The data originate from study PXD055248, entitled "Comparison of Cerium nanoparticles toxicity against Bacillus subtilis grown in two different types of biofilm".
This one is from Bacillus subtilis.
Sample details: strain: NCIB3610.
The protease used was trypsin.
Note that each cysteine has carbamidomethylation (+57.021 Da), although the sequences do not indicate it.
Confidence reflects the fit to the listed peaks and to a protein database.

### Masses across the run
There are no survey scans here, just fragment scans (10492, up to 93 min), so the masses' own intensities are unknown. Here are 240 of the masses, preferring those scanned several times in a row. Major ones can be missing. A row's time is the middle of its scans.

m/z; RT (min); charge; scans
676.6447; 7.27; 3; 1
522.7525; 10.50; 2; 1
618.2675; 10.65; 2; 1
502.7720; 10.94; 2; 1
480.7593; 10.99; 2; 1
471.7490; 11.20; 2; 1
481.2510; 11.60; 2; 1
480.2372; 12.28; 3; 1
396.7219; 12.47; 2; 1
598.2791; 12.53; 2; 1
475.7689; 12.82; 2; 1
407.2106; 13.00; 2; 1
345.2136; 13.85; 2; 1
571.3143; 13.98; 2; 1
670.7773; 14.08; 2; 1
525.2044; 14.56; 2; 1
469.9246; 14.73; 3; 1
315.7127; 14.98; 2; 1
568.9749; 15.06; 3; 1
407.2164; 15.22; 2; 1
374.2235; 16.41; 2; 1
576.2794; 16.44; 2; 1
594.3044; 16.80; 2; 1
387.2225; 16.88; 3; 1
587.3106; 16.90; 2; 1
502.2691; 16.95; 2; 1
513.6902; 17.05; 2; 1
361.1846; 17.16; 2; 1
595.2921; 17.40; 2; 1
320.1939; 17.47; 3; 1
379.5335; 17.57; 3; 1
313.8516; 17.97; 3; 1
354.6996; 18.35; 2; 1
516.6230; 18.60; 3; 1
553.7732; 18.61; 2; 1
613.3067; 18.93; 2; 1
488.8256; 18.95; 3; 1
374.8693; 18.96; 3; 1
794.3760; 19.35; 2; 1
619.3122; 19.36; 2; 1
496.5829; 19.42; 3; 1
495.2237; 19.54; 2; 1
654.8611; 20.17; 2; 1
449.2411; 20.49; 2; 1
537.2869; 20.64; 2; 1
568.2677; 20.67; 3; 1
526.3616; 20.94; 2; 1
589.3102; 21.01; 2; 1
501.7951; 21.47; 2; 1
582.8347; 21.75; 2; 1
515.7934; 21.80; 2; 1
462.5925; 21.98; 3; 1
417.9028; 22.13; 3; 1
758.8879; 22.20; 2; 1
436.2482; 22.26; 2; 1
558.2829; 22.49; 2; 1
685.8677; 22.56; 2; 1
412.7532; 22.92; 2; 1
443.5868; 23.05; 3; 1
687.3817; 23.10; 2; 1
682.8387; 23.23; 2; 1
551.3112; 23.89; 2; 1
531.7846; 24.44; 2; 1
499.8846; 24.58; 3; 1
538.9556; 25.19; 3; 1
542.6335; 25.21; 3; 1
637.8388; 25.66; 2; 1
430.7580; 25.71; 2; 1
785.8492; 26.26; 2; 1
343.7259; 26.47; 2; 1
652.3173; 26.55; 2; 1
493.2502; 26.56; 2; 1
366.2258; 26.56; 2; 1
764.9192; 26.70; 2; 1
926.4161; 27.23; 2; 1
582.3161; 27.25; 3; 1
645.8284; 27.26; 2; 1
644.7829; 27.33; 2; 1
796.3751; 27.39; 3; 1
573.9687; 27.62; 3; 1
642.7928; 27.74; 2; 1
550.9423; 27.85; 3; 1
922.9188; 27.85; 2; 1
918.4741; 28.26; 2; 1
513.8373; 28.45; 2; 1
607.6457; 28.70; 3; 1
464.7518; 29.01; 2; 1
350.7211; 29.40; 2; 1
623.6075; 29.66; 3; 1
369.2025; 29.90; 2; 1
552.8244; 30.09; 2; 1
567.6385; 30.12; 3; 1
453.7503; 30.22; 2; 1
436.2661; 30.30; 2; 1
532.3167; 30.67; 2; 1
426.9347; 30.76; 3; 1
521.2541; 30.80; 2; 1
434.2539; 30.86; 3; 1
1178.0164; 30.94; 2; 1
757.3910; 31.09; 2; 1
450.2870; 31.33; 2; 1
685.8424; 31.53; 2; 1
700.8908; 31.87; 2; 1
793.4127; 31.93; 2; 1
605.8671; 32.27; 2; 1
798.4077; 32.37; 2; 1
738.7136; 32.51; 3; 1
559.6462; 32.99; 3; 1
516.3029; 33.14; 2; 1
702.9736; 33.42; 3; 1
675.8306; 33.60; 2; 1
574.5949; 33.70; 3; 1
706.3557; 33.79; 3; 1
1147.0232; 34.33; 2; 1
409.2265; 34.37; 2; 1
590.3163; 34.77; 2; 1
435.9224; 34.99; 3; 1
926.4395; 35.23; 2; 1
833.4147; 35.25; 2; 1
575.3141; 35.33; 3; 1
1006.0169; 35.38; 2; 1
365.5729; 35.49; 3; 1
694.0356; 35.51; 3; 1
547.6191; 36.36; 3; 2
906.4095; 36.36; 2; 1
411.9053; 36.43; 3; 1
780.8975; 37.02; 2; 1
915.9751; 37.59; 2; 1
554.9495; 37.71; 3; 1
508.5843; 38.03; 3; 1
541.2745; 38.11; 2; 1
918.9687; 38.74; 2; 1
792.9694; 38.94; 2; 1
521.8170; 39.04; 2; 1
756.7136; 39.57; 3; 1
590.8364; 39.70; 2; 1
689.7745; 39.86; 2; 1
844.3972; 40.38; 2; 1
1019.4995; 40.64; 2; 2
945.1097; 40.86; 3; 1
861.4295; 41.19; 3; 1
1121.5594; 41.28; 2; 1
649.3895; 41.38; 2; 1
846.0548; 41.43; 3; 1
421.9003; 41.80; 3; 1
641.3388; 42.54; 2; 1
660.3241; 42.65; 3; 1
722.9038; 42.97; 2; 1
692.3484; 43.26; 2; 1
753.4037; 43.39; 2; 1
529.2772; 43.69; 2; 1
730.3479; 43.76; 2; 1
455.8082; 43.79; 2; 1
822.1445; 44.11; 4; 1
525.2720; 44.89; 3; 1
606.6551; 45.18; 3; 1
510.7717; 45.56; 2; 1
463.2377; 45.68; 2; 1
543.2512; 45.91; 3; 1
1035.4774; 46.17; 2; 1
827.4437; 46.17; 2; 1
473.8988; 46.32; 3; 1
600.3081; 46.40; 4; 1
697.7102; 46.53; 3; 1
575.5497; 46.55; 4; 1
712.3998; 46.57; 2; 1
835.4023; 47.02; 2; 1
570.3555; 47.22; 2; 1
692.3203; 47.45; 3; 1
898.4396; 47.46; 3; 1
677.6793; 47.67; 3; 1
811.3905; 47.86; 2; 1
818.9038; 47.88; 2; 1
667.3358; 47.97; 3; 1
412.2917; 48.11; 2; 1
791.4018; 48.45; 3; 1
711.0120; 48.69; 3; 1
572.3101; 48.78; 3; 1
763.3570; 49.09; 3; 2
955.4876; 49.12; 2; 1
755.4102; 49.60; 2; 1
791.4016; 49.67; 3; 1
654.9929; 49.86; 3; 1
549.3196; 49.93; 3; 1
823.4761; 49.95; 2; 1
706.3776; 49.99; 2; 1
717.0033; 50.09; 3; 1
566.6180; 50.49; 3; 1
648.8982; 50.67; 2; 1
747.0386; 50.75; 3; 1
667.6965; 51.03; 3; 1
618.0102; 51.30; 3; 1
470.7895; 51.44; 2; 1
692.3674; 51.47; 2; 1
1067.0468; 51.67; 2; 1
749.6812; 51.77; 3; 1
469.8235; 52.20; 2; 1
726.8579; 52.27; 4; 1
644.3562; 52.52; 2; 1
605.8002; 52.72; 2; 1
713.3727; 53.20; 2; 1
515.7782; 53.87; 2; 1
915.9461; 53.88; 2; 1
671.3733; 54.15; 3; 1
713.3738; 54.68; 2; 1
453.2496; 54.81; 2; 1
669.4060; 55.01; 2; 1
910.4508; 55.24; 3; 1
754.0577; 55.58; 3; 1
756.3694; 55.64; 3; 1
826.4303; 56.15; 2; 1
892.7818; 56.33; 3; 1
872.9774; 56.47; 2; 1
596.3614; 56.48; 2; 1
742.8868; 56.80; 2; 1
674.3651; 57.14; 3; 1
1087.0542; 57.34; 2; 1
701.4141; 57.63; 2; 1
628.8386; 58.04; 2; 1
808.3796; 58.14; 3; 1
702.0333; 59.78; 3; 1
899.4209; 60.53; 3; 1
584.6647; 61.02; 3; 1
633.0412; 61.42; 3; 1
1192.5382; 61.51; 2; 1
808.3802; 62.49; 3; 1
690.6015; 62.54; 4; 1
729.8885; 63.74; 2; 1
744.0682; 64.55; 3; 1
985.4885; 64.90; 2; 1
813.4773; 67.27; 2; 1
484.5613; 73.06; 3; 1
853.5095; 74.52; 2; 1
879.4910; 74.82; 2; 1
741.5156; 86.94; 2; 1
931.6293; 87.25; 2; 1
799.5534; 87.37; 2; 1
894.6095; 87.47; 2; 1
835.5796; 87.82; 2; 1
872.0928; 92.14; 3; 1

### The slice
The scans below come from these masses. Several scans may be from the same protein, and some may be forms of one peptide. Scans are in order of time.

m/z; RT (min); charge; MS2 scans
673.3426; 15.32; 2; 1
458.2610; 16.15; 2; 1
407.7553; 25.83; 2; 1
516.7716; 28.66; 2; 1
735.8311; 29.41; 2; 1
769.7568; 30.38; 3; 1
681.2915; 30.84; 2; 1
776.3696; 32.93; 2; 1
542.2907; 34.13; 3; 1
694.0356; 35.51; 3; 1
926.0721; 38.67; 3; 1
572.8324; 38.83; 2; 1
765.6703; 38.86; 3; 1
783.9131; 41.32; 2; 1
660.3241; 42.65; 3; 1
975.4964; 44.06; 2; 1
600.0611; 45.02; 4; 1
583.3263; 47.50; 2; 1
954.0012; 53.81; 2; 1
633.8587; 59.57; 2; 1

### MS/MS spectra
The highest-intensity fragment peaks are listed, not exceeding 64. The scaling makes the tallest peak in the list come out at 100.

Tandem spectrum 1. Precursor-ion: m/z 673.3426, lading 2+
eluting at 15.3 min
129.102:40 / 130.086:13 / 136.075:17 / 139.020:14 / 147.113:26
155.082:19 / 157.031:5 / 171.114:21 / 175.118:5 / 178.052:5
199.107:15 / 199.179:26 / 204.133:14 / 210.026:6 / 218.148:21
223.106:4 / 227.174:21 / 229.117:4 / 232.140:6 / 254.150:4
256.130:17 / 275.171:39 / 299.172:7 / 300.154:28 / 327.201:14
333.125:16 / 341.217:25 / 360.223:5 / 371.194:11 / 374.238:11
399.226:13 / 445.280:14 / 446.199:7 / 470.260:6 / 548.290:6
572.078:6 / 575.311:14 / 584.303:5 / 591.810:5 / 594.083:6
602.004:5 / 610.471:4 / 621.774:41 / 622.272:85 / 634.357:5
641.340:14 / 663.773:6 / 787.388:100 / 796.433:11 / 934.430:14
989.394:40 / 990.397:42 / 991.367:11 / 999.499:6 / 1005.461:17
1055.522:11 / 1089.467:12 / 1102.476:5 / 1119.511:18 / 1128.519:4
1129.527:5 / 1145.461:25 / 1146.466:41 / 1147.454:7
Putative peptide: ILNAM[Oxidation]PDSQNVK 99%
Source protein: Chaperone protein HtpG (htpG, P46208)
Peak identities: 129.102 is y1-H2O | 130.086 is y1-NH3 | 147.113 is y1 | 199.179 is a2 | 227.174 is b2 | 299.172 is int. LNA | 341.217 is b3 | 360.223 is y3 | 575.311 is y5 | 641.340 is precursor-CH4SO 2+ | 787.388 is y7 | 934.430 is y8 | 1005.461 is y9 | 1102.476 is y10-NH3 | 1119.511 is y10

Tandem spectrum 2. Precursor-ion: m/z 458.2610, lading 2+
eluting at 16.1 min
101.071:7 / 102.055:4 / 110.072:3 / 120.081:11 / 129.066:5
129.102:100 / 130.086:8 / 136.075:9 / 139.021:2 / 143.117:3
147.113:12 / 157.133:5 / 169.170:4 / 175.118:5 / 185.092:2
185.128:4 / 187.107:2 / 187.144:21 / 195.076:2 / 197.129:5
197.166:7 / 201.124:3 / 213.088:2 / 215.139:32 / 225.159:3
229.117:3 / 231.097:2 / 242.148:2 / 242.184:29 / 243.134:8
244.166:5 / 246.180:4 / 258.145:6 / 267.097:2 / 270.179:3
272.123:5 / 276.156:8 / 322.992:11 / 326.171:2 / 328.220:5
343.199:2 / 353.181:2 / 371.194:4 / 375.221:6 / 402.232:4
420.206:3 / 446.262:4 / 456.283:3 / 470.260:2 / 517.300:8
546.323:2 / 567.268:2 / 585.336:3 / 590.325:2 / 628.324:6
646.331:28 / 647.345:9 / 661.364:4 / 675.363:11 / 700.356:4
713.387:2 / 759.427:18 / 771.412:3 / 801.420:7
Putative peptide: no peptide assigned

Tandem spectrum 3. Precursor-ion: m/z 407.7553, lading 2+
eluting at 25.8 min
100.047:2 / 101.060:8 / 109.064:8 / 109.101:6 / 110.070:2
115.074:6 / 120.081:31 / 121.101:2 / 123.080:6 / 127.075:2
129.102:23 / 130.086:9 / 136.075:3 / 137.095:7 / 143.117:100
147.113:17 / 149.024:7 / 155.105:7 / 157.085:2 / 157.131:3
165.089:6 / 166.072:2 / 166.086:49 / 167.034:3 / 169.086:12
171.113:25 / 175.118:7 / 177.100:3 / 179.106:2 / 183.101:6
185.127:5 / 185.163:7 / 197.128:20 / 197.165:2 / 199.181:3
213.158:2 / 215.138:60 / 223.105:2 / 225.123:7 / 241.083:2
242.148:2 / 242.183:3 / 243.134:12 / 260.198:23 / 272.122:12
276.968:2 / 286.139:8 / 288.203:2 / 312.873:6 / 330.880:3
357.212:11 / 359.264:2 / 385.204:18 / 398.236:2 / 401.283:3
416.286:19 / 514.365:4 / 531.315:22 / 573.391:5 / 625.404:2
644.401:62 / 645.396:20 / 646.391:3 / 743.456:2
Putative peptide: AVIDGVIK 99%
Source protein: Phosphate acyltransferase (plsX, P71018)
Peak identities: 129.102 is y1-H2O | 130.086 is y1-NH3 | 143.117 is a2 | 147.113 is y1 | 171.113 is b2 | 242.183 is y2-H2O | 260.198 is y2 | 272.122 is int. DGV | 286.139 is int. IDG | 359.264 is y3 | 385.204 is int. VIDG | 416.286 is y4 | 531.315 is y5 | 644.401 is y6 | 743.456 is y7

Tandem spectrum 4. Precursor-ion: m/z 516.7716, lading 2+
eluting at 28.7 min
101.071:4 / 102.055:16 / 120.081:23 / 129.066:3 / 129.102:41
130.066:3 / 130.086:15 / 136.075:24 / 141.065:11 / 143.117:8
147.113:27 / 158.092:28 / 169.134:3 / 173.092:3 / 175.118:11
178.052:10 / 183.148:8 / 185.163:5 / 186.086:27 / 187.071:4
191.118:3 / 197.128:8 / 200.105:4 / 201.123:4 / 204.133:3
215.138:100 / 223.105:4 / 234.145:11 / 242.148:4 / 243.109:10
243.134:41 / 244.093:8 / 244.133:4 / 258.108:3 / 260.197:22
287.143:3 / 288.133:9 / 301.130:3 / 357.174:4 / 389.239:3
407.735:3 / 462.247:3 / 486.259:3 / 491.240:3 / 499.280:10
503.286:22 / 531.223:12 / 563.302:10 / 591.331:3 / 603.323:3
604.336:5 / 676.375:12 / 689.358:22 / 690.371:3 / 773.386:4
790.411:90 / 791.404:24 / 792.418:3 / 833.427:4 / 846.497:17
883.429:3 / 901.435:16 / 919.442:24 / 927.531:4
Putative peptide: LETWNELK 99%
Source protein: Uncharacterized protein YuaE (yuaE, O32078)
Peak identities: 102.055 is imm. E | 129.102 is y1-H2O | 130.086 is y1-NH3 | 147.113 is y1 | 215.138 is a2 | 243.134 is b2 | 244.093 is int. NE | 260.197 is y2 | 288.133 is int. TW | 301.130 is int. WN | 357.174 is int. NEL | 389.239 is y3 | 486.259 is y4-NH3 | 503.286 is y4 | 531.223 is int. ETWN | 689.358 is y5 | 773.386 is y6-NH3 | 790.411 is y6 | 901.435 is y7-H2O | 919.442 is y7

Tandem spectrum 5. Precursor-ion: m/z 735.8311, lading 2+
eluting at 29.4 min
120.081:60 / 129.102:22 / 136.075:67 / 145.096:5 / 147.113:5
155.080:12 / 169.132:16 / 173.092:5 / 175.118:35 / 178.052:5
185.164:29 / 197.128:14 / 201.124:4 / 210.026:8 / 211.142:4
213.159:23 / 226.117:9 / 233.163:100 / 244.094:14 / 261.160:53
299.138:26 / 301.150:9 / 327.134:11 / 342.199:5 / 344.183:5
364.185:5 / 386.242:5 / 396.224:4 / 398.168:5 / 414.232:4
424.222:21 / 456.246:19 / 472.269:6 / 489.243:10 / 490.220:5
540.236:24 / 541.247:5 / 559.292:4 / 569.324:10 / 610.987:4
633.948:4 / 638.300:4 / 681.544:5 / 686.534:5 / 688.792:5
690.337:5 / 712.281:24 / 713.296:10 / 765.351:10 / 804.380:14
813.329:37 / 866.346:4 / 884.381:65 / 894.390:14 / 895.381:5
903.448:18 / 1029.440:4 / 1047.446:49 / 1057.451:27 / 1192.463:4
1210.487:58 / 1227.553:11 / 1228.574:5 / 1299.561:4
Putative peptide: FIYYATGDSYDR 99%
Source protein: Chaperone protein HtpG (htpG, P46208)
Peak identities: 120.081 is imm. F | 136.075 is imm. Y | 175.118 is y1 | 233.163 is a2 | 261.160 is b2 | 299.138 is int. YY-CO | 327.134 is int. YY | 396.224 is a3 | 398.168 is y7-H2O 2+ | 424.222 is b3 | 540.236 is y4 | 712.281 is y6 | 813.329 is y7 | 884.381 is y8 | 1029.440 is y9-H2O | 1047.446 is y9 | 1210.487 is y10
Another precursor seems to contribute: ATAGLYEQFGEER (2+, m/z 735.85): 173.092 is b2 | 301.150 is b4 | 414.232 is b5 | 765.351 is y6 | 894.390 is y7 | 1057.451 is y8 | 1227.553 is y10

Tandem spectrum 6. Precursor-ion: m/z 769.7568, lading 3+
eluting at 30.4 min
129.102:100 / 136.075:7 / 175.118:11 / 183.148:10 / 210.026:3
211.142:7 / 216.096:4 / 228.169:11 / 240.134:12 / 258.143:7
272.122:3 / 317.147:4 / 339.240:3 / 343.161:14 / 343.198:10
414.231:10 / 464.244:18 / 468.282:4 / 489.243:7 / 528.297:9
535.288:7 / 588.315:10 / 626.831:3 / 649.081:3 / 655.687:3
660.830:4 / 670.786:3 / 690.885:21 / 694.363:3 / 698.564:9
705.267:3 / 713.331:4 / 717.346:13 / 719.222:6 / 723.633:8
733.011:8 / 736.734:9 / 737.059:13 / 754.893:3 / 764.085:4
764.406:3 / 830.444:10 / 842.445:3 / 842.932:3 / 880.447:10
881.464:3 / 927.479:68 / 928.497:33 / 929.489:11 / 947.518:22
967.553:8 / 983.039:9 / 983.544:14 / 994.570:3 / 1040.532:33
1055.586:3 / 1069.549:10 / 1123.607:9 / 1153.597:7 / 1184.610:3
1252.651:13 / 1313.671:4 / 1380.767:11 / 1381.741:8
Putative peptide: VKDAPIKEIEEKPLEVAQDR 99%
Source protein: Uncharacterized protein YuaE (yuaE, O32078)
Peak identities: 175.118 is y1 | 211.142 is b2-NH3 | 228.169 is b2 | 240.134 is int. KE-H2O | 258.143 is int. KE | 339.240 is int. PIK | 343.198 is b3 | 414.231 is b4 | 464.244 is y8 2+ | 468.282 is int. PIKE | 489.243 is y4 | 528.297 is y9 2+ | 588.315 is y5 | 626.831 is b11 2+ | 655.687 is y17 3+ | 690.885 is b12 2+ | 717.346 is y6 | 736.734 is y19 3+ | 764.085 is precursor-NH3 3+ | 830.444 is y7 | 842.445 is y14 2+ | 927.479 is y8 | 947.518 is y16 2+ | 983.039 is y17 2+ | 983.544 is y17 2+ 13C | 1040.532 is y18 2+ | 1055.586 is y9 | 1184.610 is y10 | 1313.671 is y11 | 1380.767 is b12

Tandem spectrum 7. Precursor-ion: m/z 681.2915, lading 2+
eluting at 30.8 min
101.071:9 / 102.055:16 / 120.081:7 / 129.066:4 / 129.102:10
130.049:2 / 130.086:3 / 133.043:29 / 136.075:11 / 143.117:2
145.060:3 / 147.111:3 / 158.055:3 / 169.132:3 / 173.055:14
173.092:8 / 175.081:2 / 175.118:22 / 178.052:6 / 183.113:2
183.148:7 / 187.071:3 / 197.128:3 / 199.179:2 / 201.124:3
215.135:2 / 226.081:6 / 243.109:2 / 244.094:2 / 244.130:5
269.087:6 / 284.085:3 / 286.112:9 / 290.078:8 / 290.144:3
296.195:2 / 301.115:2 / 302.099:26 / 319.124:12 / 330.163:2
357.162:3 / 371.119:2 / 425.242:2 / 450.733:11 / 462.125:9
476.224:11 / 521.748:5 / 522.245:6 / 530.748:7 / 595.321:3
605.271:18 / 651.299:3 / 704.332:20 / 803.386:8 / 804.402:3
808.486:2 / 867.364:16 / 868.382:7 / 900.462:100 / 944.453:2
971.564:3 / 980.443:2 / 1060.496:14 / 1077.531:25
Putative peptide: DGECPVVEWDR 99%
Source protein: Immunity protein YobK (yobK, O34596)
Peak identities: 102.055 is imm. E | 133.043 is imm. C(cam) | 145.060 is a2 | 169.132 is int. PV-CO | 173.055 is b2 | 175.118 is y1 | 187.071 is int. GE | 197.128 is int. PV | 284.085 is b3-H2O | 290.078 is int. EC | 290.144 is y2 | 296.195 is int. PVV | 302.099 is b3 | 357.162 is int. CPV | 425.242 is int. PVVE | 450.733 is y7 2+ | 462.125 is b4 | 476.224 is y3 | 521.748 is y8-H2O 2+ | 522.245 is y8-H2O 2+ 13C | 530.748 is y8 2+ | 605.271 is y4 | 704.332 is y5 | 900.462 is y7 | 1060.496 is y8

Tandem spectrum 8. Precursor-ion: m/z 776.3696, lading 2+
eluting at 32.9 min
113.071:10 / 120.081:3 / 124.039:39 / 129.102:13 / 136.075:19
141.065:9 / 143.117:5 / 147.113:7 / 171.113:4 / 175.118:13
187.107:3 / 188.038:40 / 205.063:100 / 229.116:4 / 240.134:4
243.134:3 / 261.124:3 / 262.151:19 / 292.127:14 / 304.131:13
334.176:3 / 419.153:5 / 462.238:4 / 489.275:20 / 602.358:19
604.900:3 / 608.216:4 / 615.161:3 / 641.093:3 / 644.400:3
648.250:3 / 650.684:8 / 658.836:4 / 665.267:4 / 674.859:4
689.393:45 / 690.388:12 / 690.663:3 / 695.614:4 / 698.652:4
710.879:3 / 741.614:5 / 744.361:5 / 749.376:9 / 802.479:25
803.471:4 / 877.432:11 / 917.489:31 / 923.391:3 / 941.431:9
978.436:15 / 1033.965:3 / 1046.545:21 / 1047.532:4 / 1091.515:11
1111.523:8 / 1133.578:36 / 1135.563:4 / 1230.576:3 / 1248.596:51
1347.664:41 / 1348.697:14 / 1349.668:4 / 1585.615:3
Putative peptide: GM[Oxidation]VDSEDLSLNISR 99%
Source protein: Chaperone protein HtpG (htpG, P46208)
Peak identities: 141.065 is b2-CH4SO | 175.118 is y1 | 205.063 is b2 | 229.116 is int. DL | 240.134 is b3-CH4SO | 262.151 is y2 | 304.131 is b3 | 419.153 is b4 | 489.275 is y4 | 602.358 is y5 | 689.393 is y6 | 744.361 is precursor-CH4SO 2+ | 802.479 is y7 | 917.489 is y8 | 1046.545 is y9 | 1133.578 is y10 | 1230.576 is y11-H2O | 1248.596 is y11 | 1347.664 is y12

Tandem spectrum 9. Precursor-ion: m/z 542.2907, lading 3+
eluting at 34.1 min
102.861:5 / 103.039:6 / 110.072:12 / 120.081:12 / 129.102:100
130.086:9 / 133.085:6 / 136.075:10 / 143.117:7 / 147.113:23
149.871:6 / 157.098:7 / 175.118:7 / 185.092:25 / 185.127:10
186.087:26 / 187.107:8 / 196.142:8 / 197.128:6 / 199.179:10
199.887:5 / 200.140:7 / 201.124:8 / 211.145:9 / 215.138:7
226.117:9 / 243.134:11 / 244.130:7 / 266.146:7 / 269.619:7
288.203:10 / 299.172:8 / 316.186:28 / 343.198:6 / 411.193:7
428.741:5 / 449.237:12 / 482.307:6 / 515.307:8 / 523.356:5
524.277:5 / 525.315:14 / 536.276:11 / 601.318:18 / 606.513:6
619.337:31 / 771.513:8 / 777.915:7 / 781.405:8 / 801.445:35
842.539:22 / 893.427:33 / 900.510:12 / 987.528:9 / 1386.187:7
Putative peptide: no confident match

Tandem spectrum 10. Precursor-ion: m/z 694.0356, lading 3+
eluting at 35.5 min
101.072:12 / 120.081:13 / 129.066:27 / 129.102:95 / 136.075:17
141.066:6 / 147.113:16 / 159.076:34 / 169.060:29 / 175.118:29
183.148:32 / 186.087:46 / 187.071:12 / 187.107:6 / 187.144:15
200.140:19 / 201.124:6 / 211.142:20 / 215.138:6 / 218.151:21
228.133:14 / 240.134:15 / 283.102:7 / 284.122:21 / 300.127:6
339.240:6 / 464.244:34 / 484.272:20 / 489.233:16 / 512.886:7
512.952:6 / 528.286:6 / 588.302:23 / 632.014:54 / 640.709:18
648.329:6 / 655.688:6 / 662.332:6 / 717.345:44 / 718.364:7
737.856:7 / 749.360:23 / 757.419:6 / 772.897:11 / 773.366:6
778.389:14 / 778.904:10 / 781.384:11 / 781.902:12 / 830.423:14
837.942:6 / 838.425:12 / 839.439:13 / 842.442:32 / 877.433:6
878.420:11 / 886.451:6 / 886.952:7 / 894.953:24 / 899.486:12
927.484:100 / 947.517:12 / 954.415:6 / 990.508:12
Against scan 6, this peptide measures about 227.16 Da lighter. The peaks in common include scan 6's y5, y6, y8, y8 2+, y9 2+, y14 2+, y16 2+ and y17 3+. Moved by the same mass: scan 6's b4 to 187.071 (b2 here).
Putative peptide: DAPIKEIEEKPLEVAQDR 99%
Source protein: Uncharacterized protein YuaE (yuaE, O32078)
Peak identities: 101.072 is imm. Q | 159.076 is a2 | 169.060 is b2-H2O | 175.118 is y1 | 187.071 is b2 | 284.122 is b3 | 464.244 is y8 2+ | 489.233 is y4 | 528.286 is y9 2+ | 588.302 is y5 | 648.329 is y11-H2O 2+ | 655.688 is y17 3+ | 717.345 is y6 | 778.389 is y13 2+ | 830.423 is y7 | 842.442 is y14 2+ | 886.952 is b16-H2O 2+ | 927.484 is y8 | 947.517 is y16 2+

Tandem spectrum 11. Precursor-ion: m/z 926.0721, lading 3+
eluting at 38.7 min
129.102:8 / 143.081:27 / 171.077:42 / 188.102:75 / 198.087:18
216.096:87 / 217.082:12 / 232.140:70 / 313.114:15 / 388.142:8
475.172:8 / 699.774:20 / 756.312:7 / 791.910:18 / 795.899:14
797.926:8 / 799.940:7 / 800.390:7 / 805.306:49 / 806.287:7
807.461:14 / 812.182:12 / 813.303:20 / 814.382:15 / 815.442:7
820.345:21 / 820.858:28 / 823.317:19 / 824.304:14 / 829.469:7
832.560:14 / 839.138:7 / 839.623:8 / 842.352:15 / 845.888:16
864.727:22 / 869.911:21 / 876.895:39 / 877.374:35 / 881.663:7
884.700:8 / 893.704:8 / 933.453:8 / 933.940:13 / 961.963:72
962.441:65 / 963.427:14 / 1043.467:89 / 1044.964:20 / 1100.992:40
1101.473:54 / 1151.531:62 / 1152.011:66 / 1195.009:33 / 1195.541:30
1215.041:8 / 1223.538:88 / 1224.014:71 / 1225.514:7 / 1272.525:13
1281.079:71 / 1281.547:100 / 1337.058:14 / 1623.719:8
Putative peptide: no peptide assigned

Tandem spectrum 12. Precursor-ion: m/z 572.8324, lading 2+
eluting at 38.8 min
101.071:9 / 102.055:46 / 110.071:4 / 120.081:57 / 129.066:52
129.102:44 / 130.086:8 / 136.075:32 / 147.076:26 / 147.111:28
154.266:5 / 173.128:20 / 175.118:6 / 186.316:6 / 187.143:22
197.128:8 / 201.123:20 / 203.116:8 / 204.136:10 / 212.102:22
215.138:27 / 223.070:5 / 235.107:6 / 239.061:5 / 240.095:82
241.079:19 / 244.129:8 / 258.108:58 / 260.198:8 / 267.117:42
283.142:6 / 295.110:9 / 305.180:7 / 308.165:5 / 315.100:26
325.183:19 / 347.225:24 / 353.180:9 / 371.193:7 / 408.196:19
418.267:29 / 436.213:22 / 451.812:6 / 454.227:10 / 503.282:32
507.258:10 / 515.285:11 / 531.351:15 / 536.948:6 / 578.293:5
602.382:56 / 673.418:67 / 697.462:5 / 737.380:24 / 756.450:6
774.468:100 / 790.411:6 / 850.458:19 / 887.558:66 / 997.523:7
Putative peptide: EQLTAAIASLK 99%
Source protein: Uncharacterized protein YuaE (yuaE, O32078)
Peak identities: 101.071 is imm. Q | 102.055 is a1 | 129.102 is y1-H2O | 130.086 is y1-NH3 | 147.111 is y1 | 173.128 is int. SL-CO | 187.143 is int. LT-CO | 197.128 is int. LT-H2O | 201.123 is int. SL | 215.138 is int. LT | 240.095 is b2-H2O | 241.079 is b2-NH3 | 244.129 is int. TAA | 258.108 is b2 | 260.198 is y2 | 347.225 is y3 | 353.180 is b3-H2O | 371.193 is b3 | 418.267 is y4 | 454.227 is b4-H2O | 531.351 is y5 | 602.382 is y6 | 673.418 is y7 | 756.450 is y8-H2O | 774.468 is y8 | 887.558 is y9

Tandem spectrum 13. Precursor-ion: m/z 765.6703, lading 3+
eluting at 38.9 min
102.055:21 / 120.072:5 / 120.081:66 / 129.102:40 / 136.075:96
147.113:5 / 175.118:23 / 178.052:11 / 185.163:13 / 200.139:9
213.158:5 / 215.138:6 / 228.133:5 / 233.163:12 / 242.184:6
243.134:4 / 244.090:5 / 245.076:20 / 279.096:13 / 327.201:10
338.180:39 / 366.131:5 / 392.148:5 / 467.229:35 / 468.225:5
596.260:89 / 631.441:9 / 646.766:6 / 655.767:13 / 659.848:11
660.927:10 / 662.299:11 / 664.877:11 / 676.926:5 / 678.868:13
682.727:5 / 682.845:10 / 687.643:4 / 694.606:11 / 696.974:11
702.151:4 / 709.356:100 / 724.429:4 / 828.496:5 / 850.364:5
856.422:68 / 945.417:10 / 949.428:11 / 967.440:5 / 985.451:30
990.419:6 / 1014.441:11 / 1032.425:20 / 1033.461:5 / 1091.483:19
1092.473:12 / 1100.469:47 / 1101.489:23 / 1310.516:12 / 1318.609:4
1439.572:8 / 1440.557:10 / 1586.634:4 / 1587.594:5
Putative peptide: IKENTEDDSYDEFLEEYR 98%
Source protein: Chaperone protein HtpG (htpG, P46208)
Peak identities: 102.055 is imm. E | 120.081 is imm. F | 136.075 is imm. Y | 175.118 is y1 | 242.184 is b2 | 243.134 is b4 2+ | 244.090 is int. EN | 245.076 is int. ED | 279.096 is int. YD | 338.180 is y2 | 467.229 is y3 | 596.260 is y4 | 646.766 is b11-H2O 2+ | 655.767 is b11 2+ | 709.356 is y5 | 850.364 is b14 2+ | 856.422 is y6 | 945.417 is b8 | 967.440 is y7-H2O | 985.451 is y7 | 1014.441 is b9-H2O | 1032.425 is b9 | 1100.469 is y8 | 1310.516 is b11 | 1439.572 is b12 | 1586.634 is b13

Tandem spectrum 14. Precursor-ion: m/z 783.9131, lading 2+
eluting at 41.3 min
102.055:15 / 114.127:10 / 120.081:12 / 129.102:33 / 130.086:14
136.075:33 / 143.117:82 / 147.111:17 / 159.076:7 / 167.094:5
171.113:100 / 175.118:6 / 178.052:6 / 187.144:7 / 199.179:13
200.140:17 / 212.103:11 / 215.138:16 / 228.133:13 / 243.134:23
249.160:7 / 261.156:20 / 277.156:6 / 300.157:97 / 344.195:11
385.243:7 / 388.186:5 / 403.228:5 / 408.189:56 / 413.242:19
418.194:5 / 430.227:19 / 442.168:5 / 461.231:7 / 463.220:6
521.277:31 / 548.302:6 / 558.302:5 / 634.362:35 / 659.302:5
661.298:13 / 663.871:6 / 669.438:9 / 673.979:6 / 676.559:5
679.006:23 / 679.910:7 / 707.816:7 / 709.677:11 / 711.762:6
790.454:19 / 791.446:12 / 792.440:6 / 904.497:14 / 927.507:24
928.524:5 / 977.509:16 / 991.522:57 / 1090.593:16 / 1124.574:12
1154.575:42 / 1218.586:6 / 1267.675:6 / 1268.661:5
Putative peptide: GLELYSNGVLIM[Oxidation]NK 99%
Source protein: Chaperone protein HtpG (htpG, P46208)
Peak identities: 102.055 is imm. E | 129.102 is y1-H2O | 130.086 is y1-NH3 | 136.075 is imm. Y | 143.117 is a2 | 147.111 is y1 | 171.113 is b2 | 215.138 is int. LE-CO | 243.134 is int. LE | 249.160 is int. LY-CO | 261.156 is y2 | 277.156 is int. LY | 300.157 is b3 | 344.195 is y3-CH4SO | 385.243 is a4 | 408.189 is y3 | 413.242 is b4 | 521.277 is y4 | 558.302 is b5-H2O | 634.362 is y5 | 790.454 is y7 | 904.497 is y8 | 991.522 is y9 | 1090.593 is y10-CH4SO | 1154.575 is y10 | 1267.675 is y11

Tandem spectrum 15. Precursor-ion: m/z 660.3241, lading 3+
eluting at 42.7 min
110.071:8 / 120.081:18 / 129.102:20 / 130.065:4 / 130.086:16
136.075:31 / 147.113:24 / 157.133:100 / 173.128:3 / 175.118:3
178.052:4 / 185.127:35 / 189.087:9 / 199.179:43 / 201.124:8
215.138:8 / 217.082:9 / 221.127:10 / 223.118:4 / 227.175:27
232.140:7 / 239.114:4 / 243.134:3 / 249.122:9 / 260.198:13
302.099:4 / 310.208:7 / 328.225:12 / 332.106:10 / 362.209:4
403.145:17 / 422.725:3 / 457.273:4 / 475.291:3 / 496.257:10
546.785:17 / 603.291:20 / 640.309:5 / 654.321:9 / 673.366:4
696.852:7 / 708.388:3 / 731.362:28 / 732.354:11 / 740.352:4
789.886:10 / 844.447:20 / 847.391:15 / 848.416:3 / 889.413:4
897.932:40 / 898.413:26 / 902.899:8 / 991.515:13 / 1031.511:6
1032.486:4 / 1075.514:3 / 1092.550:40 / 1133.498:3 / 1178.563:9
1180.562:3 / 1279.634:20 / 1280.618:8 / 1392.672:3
Putative peptide: ALTDDALTFDKDSYYIK 99%
Source protein: Chaperone protein HtpG (htpG, P46208)
Peak identities: 120.081 is imm. F | 129.102 is y1-H2O | 130.086 is y1-NH3 | 136.075 is imm. Y | 147.113 is y1 | 157.133 is a2 | 185.127 is b2 | 189.087 is int. TD-CO | 215.138 is int. LT | 217.082 is int. TD | 221.127 is int. TF-CO | 249.122 is int. TF | 260.198 is y2 | 302.099 is int. DDA | 332.106 is int. TDD | 362.209 is int. LTF | 403.145 is int. TDDA | 640.309 is y10 2+ | 654.321 is precursor-H2O 3+ | 673.366 is y5 | 696.852 is y11 2+ | 789.886 is y13 2+ | 847.391 is y14 2+ | 889.413 is y15-NH3 2+ | 897.932 is y15 2+ | 1031.511 is y8 | 1178.563 is y9 | 1279.634 is y10

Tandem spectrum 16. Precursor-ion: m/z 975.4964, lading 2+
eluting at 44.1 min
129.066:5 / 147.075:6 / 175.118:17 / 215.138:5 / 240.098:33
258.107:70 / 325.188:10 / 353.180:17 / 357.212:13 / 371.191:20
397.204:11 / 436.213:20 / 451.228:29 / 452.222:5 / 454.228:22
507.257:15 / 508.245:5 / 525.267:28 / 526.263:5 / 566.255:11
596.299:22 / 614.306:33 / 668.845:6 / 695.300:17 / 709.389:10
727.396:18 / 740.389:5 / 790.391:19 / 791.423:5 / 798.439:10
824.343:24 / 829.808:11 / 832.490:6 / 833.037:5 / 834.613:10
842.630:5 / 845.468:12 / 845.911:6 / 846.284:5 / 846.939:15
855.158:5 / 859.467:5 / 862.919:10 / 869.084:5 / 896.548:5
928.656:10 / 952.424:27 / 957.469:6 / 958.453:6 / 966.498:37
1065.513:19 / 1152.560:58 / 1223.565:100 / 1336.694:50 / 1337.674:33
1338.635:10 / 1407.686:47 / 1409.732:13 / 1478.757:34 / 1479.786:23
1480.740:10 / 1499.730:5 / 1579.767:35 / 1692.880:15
Against scan 12, this peptide measures about 805.33 Da heavier. The peaks in common include scan 12's b2 and b3. Shifted by that mass: scan 12's y1 to 952.424 (y7 here), y2 to 1065.513 (y8 here), y3 to 1152.560 (y9 here), y5 to 1336.694 (y11 here), y6 to 1407.686 (y12 here).
Putative peptide: EQLTAAIASLKEEDFER 99%
Source protein: Uncharacterized protein YuaE (yuaE, O32078)
Peak identities: 175.118 is y1 | 215.138 is int. LT | 240.098 is b2-H2O | 258.107 is b2 | 353.180 is b3-H2O | 357.212 is int. LTAA | 371.191 is b3 | 451.228 is y3 | 454.228 is b4-H2O | 525.267 is b5-H2O | 566.255 is y4 | 596.299 is b6-H2O | 614.306 is b6 | 668.845 is y11 2+ | 695.300 is y5 | 709.389 is b7-H2O | 727.396 is b7 | 790.391 is y14 2+ | 798.439 is b8 | 824.343 is y6 | 846.939 is y15 2+ | 952.424 is y7 | 966.498 is precursor-H2O 2+ | 1065.513 is y8 | 1152.560 is y9 | 1336.694 is y11 | 1407.686 is y12 | 1478.757 is y13 | 1499.730 is b14 | 1579.767 is y14 | 1692.880 is y15

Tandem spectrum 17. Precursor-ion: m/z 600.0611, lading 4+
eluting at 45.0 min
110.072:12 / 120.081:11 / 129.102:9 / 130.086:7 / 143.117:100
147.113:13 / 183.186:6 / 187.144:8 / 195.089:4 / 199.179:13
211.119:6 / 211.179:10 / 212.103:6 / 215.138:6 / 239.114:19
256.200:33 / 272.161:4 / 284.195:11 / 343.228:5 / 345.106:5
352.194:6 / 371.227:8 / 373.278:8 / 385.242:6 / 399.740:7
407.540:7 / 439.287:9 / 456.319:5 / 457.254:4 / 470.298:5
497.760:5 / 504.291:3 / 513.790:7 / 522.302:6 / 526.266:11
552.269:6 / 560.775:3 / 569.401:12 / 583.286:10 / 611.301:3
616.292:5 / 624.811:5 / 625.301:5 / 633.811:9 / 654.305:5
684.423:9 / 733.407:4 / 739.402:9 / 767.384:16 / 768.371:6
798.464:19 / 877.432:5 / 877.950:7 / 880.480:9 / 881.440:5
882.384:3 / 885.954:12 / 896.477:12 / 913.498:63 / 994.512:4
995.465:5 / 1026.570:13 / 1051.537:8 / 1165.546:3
Putative peptide: no reliable match

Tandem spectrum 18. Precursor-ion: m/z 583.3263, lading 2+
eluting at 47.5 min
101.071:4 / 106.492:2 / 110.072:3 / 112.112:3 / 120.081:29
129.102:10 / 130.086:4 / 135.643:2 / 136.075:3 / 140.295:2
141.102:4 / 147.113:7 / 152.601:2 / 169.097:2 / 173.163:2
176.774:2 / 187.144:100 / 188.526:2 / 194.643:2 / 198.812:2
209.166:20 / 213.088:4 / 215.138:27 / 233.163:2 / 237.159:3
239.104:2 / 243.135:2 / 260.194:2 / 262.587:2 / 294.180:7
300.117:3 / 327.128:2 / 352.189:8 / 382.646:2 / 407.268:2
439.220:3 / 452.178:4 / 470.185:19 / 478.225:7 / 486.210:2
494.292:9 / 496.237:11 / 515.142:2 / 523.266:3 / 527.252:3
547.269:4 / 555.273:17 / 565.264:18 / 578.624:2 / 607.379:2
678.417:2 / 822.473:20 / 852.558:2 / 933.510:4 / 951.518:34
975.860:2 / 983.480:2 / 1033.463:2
Putative peptide: TLEGSALSIFK 99%
Source protein: Phosphate acyltransferase (plsX, P71018)
Peak identities: 120.081 is imm. F | 129.102 is y1-H2O | 130.086 is y1-NH3 | 147.113 is y1 | 187.144 is a2 | 215.138 is b2 | 243.135 is int. LE | 294.180 is y2 | 407.268 is y3 | 494.292 is y4 | 607.379 is y5 | 678.417 is y6 | 822.473 is y8 | 933.510 is y9-H2O | 951.518 is y9

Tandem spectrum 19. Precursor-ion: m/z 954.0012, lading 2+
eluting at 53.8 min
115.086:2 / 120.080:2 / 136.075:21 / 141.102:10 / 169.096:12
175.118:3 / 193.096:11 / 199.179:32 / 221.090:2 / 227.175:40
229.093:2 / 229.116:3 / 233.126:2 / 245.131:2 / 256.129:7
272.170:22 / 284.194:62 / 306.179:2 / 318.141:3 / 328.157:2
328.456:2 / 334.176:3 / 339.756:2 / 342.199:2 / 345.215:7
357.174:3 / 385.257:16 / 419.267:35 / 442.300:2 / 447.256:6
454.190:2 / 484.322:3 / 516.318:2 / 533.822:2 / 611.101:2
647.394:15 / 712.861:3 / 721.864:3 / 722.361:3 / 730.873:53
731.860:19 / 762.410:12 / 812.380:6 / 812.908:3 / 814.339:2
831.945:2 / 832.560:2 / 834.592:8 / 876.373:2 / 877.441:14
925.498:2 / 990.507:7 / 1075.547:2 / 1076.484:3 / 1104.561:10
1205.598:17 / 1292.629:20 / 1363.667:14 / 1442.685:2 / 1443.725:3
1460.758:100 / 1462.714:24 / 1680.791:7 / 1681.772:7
Putative peptide: LLGYPASTNLDDYVLPR 99%
Source protein: DNA integrity scanning protein DisA (disA, P37573)
Peak identities: 136.075 is imm. Y | 141.102 is int. PA-CO | 169.096 is int. PA | 175.118 is y1 | 193.096 is int. GY-CO | 199.179 is a2 | 221.090 is int. GY | 227.175 is b2 | 229.116 is int. LD | 256.129 is int. PAS | 272.170 is y2 | 284.194 is b3 | 318.141 is int. GYP | 334.176 is int. LGY | 357.174 is int. PAST | 385.257 is y3 | 447.256 is b4 | 484.322 is y4 | 647.394 is y5 | 721.864 is y13-H2O 2+ | 722.361 is y13-NH3 2+ | 730.873 is y13 2+ | 762.410 is y6 | 877.441 is y7 | 990.507 is y8 | 1104.561 is y9 | 1205.598 is y10 | 1292.629 is y11 | 1363.667 is y12 | 1443.725 is y13-NH3 | 1460.758 is y13 | 1680.791 is y15

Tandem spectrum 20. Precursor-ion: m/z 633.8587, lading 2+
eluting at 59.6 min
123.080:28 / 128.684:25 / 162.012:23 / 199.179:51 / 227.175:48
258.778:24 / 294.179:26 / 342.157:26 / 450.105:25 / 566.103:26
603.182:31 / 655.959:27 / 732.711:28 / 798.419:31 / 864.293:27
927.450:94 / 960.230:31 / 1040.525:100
Putative peptide: LLLETFVFER 90%
Source protein: Gluconate operon transcriptional repressor (gntR, P10585)
Peak identities: 199.179 is a2 | 227.175 is b2 | 798.419 is y6 | 927.450 is y7 | 1040.525 is y8

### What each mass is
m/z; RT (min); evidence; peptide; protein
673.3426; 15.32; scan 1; ILNAM[Oxidation]PDSQNVK; htpG
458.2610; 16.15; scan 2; not assigned; -
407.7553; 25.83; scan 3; AVIDGVIK; plsX
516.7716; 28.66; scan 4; LETWNELK; yuaE
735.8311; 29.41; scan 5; FIYYATGDSYDR; htpG
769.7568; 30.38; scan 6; VKDAPIKEIEEKPLEVAQDR; yuaE
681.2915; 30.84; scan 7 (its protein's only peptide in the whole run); DGECPVVEWDR; yobK (rests on one peptide)
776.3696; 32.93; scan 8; GM[Oxidation]VDSEDLSLNISR; htpG
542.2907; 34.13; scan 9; not assigned; -
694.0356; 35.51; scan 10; DAPIKEIEEKPLEVAQDR; yuaE
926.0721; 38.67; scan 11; not assigned; -
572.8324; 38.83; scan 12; EQLTAAIASLK; yuaE
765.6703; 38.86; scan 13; IKENTEDDSYDEFLEEYR; htpG
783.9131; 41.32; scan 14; GLELYSNGVLIM[Oxidation]NK; htpG
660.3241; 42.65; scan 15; ALTDDALTFDKDSYYIK; htpG
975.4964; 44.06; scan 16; EQLTAAIASLKEEDFER; yuaE
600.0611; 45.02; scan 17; not assigned; -
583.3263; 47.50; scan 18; TLEGSALSIFK; plsX
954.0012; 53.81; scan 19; LLGYPASTNLDDYVLPR; disA
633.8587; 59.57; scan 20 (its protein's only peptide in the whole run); LLLETFVFER; gntR (rests on one peptide)

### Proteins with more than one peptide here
- Scans 1, 5, 8, 13, 14 and 15: 6 peptides of Chaperone protein HtpG (htpG, P46208). These scans cover residues 47-63, 173-190, 301-314, 328-341, 432-443 and 553-564 of its 626 residues.
- Scans 3 and 18: 2 peptides of Phosphate acyltransferase (plsX, P71018). These scans cover residues 16-23 and 234-244 of its 333 residues.
- Scans 4, 6, 10, 12 and 16: 5 peptides of Uncharacterized protein YuaE (yuaE, O32078). These scans cover residues 9-16, 56-75 and 106-122 of its 162 residues.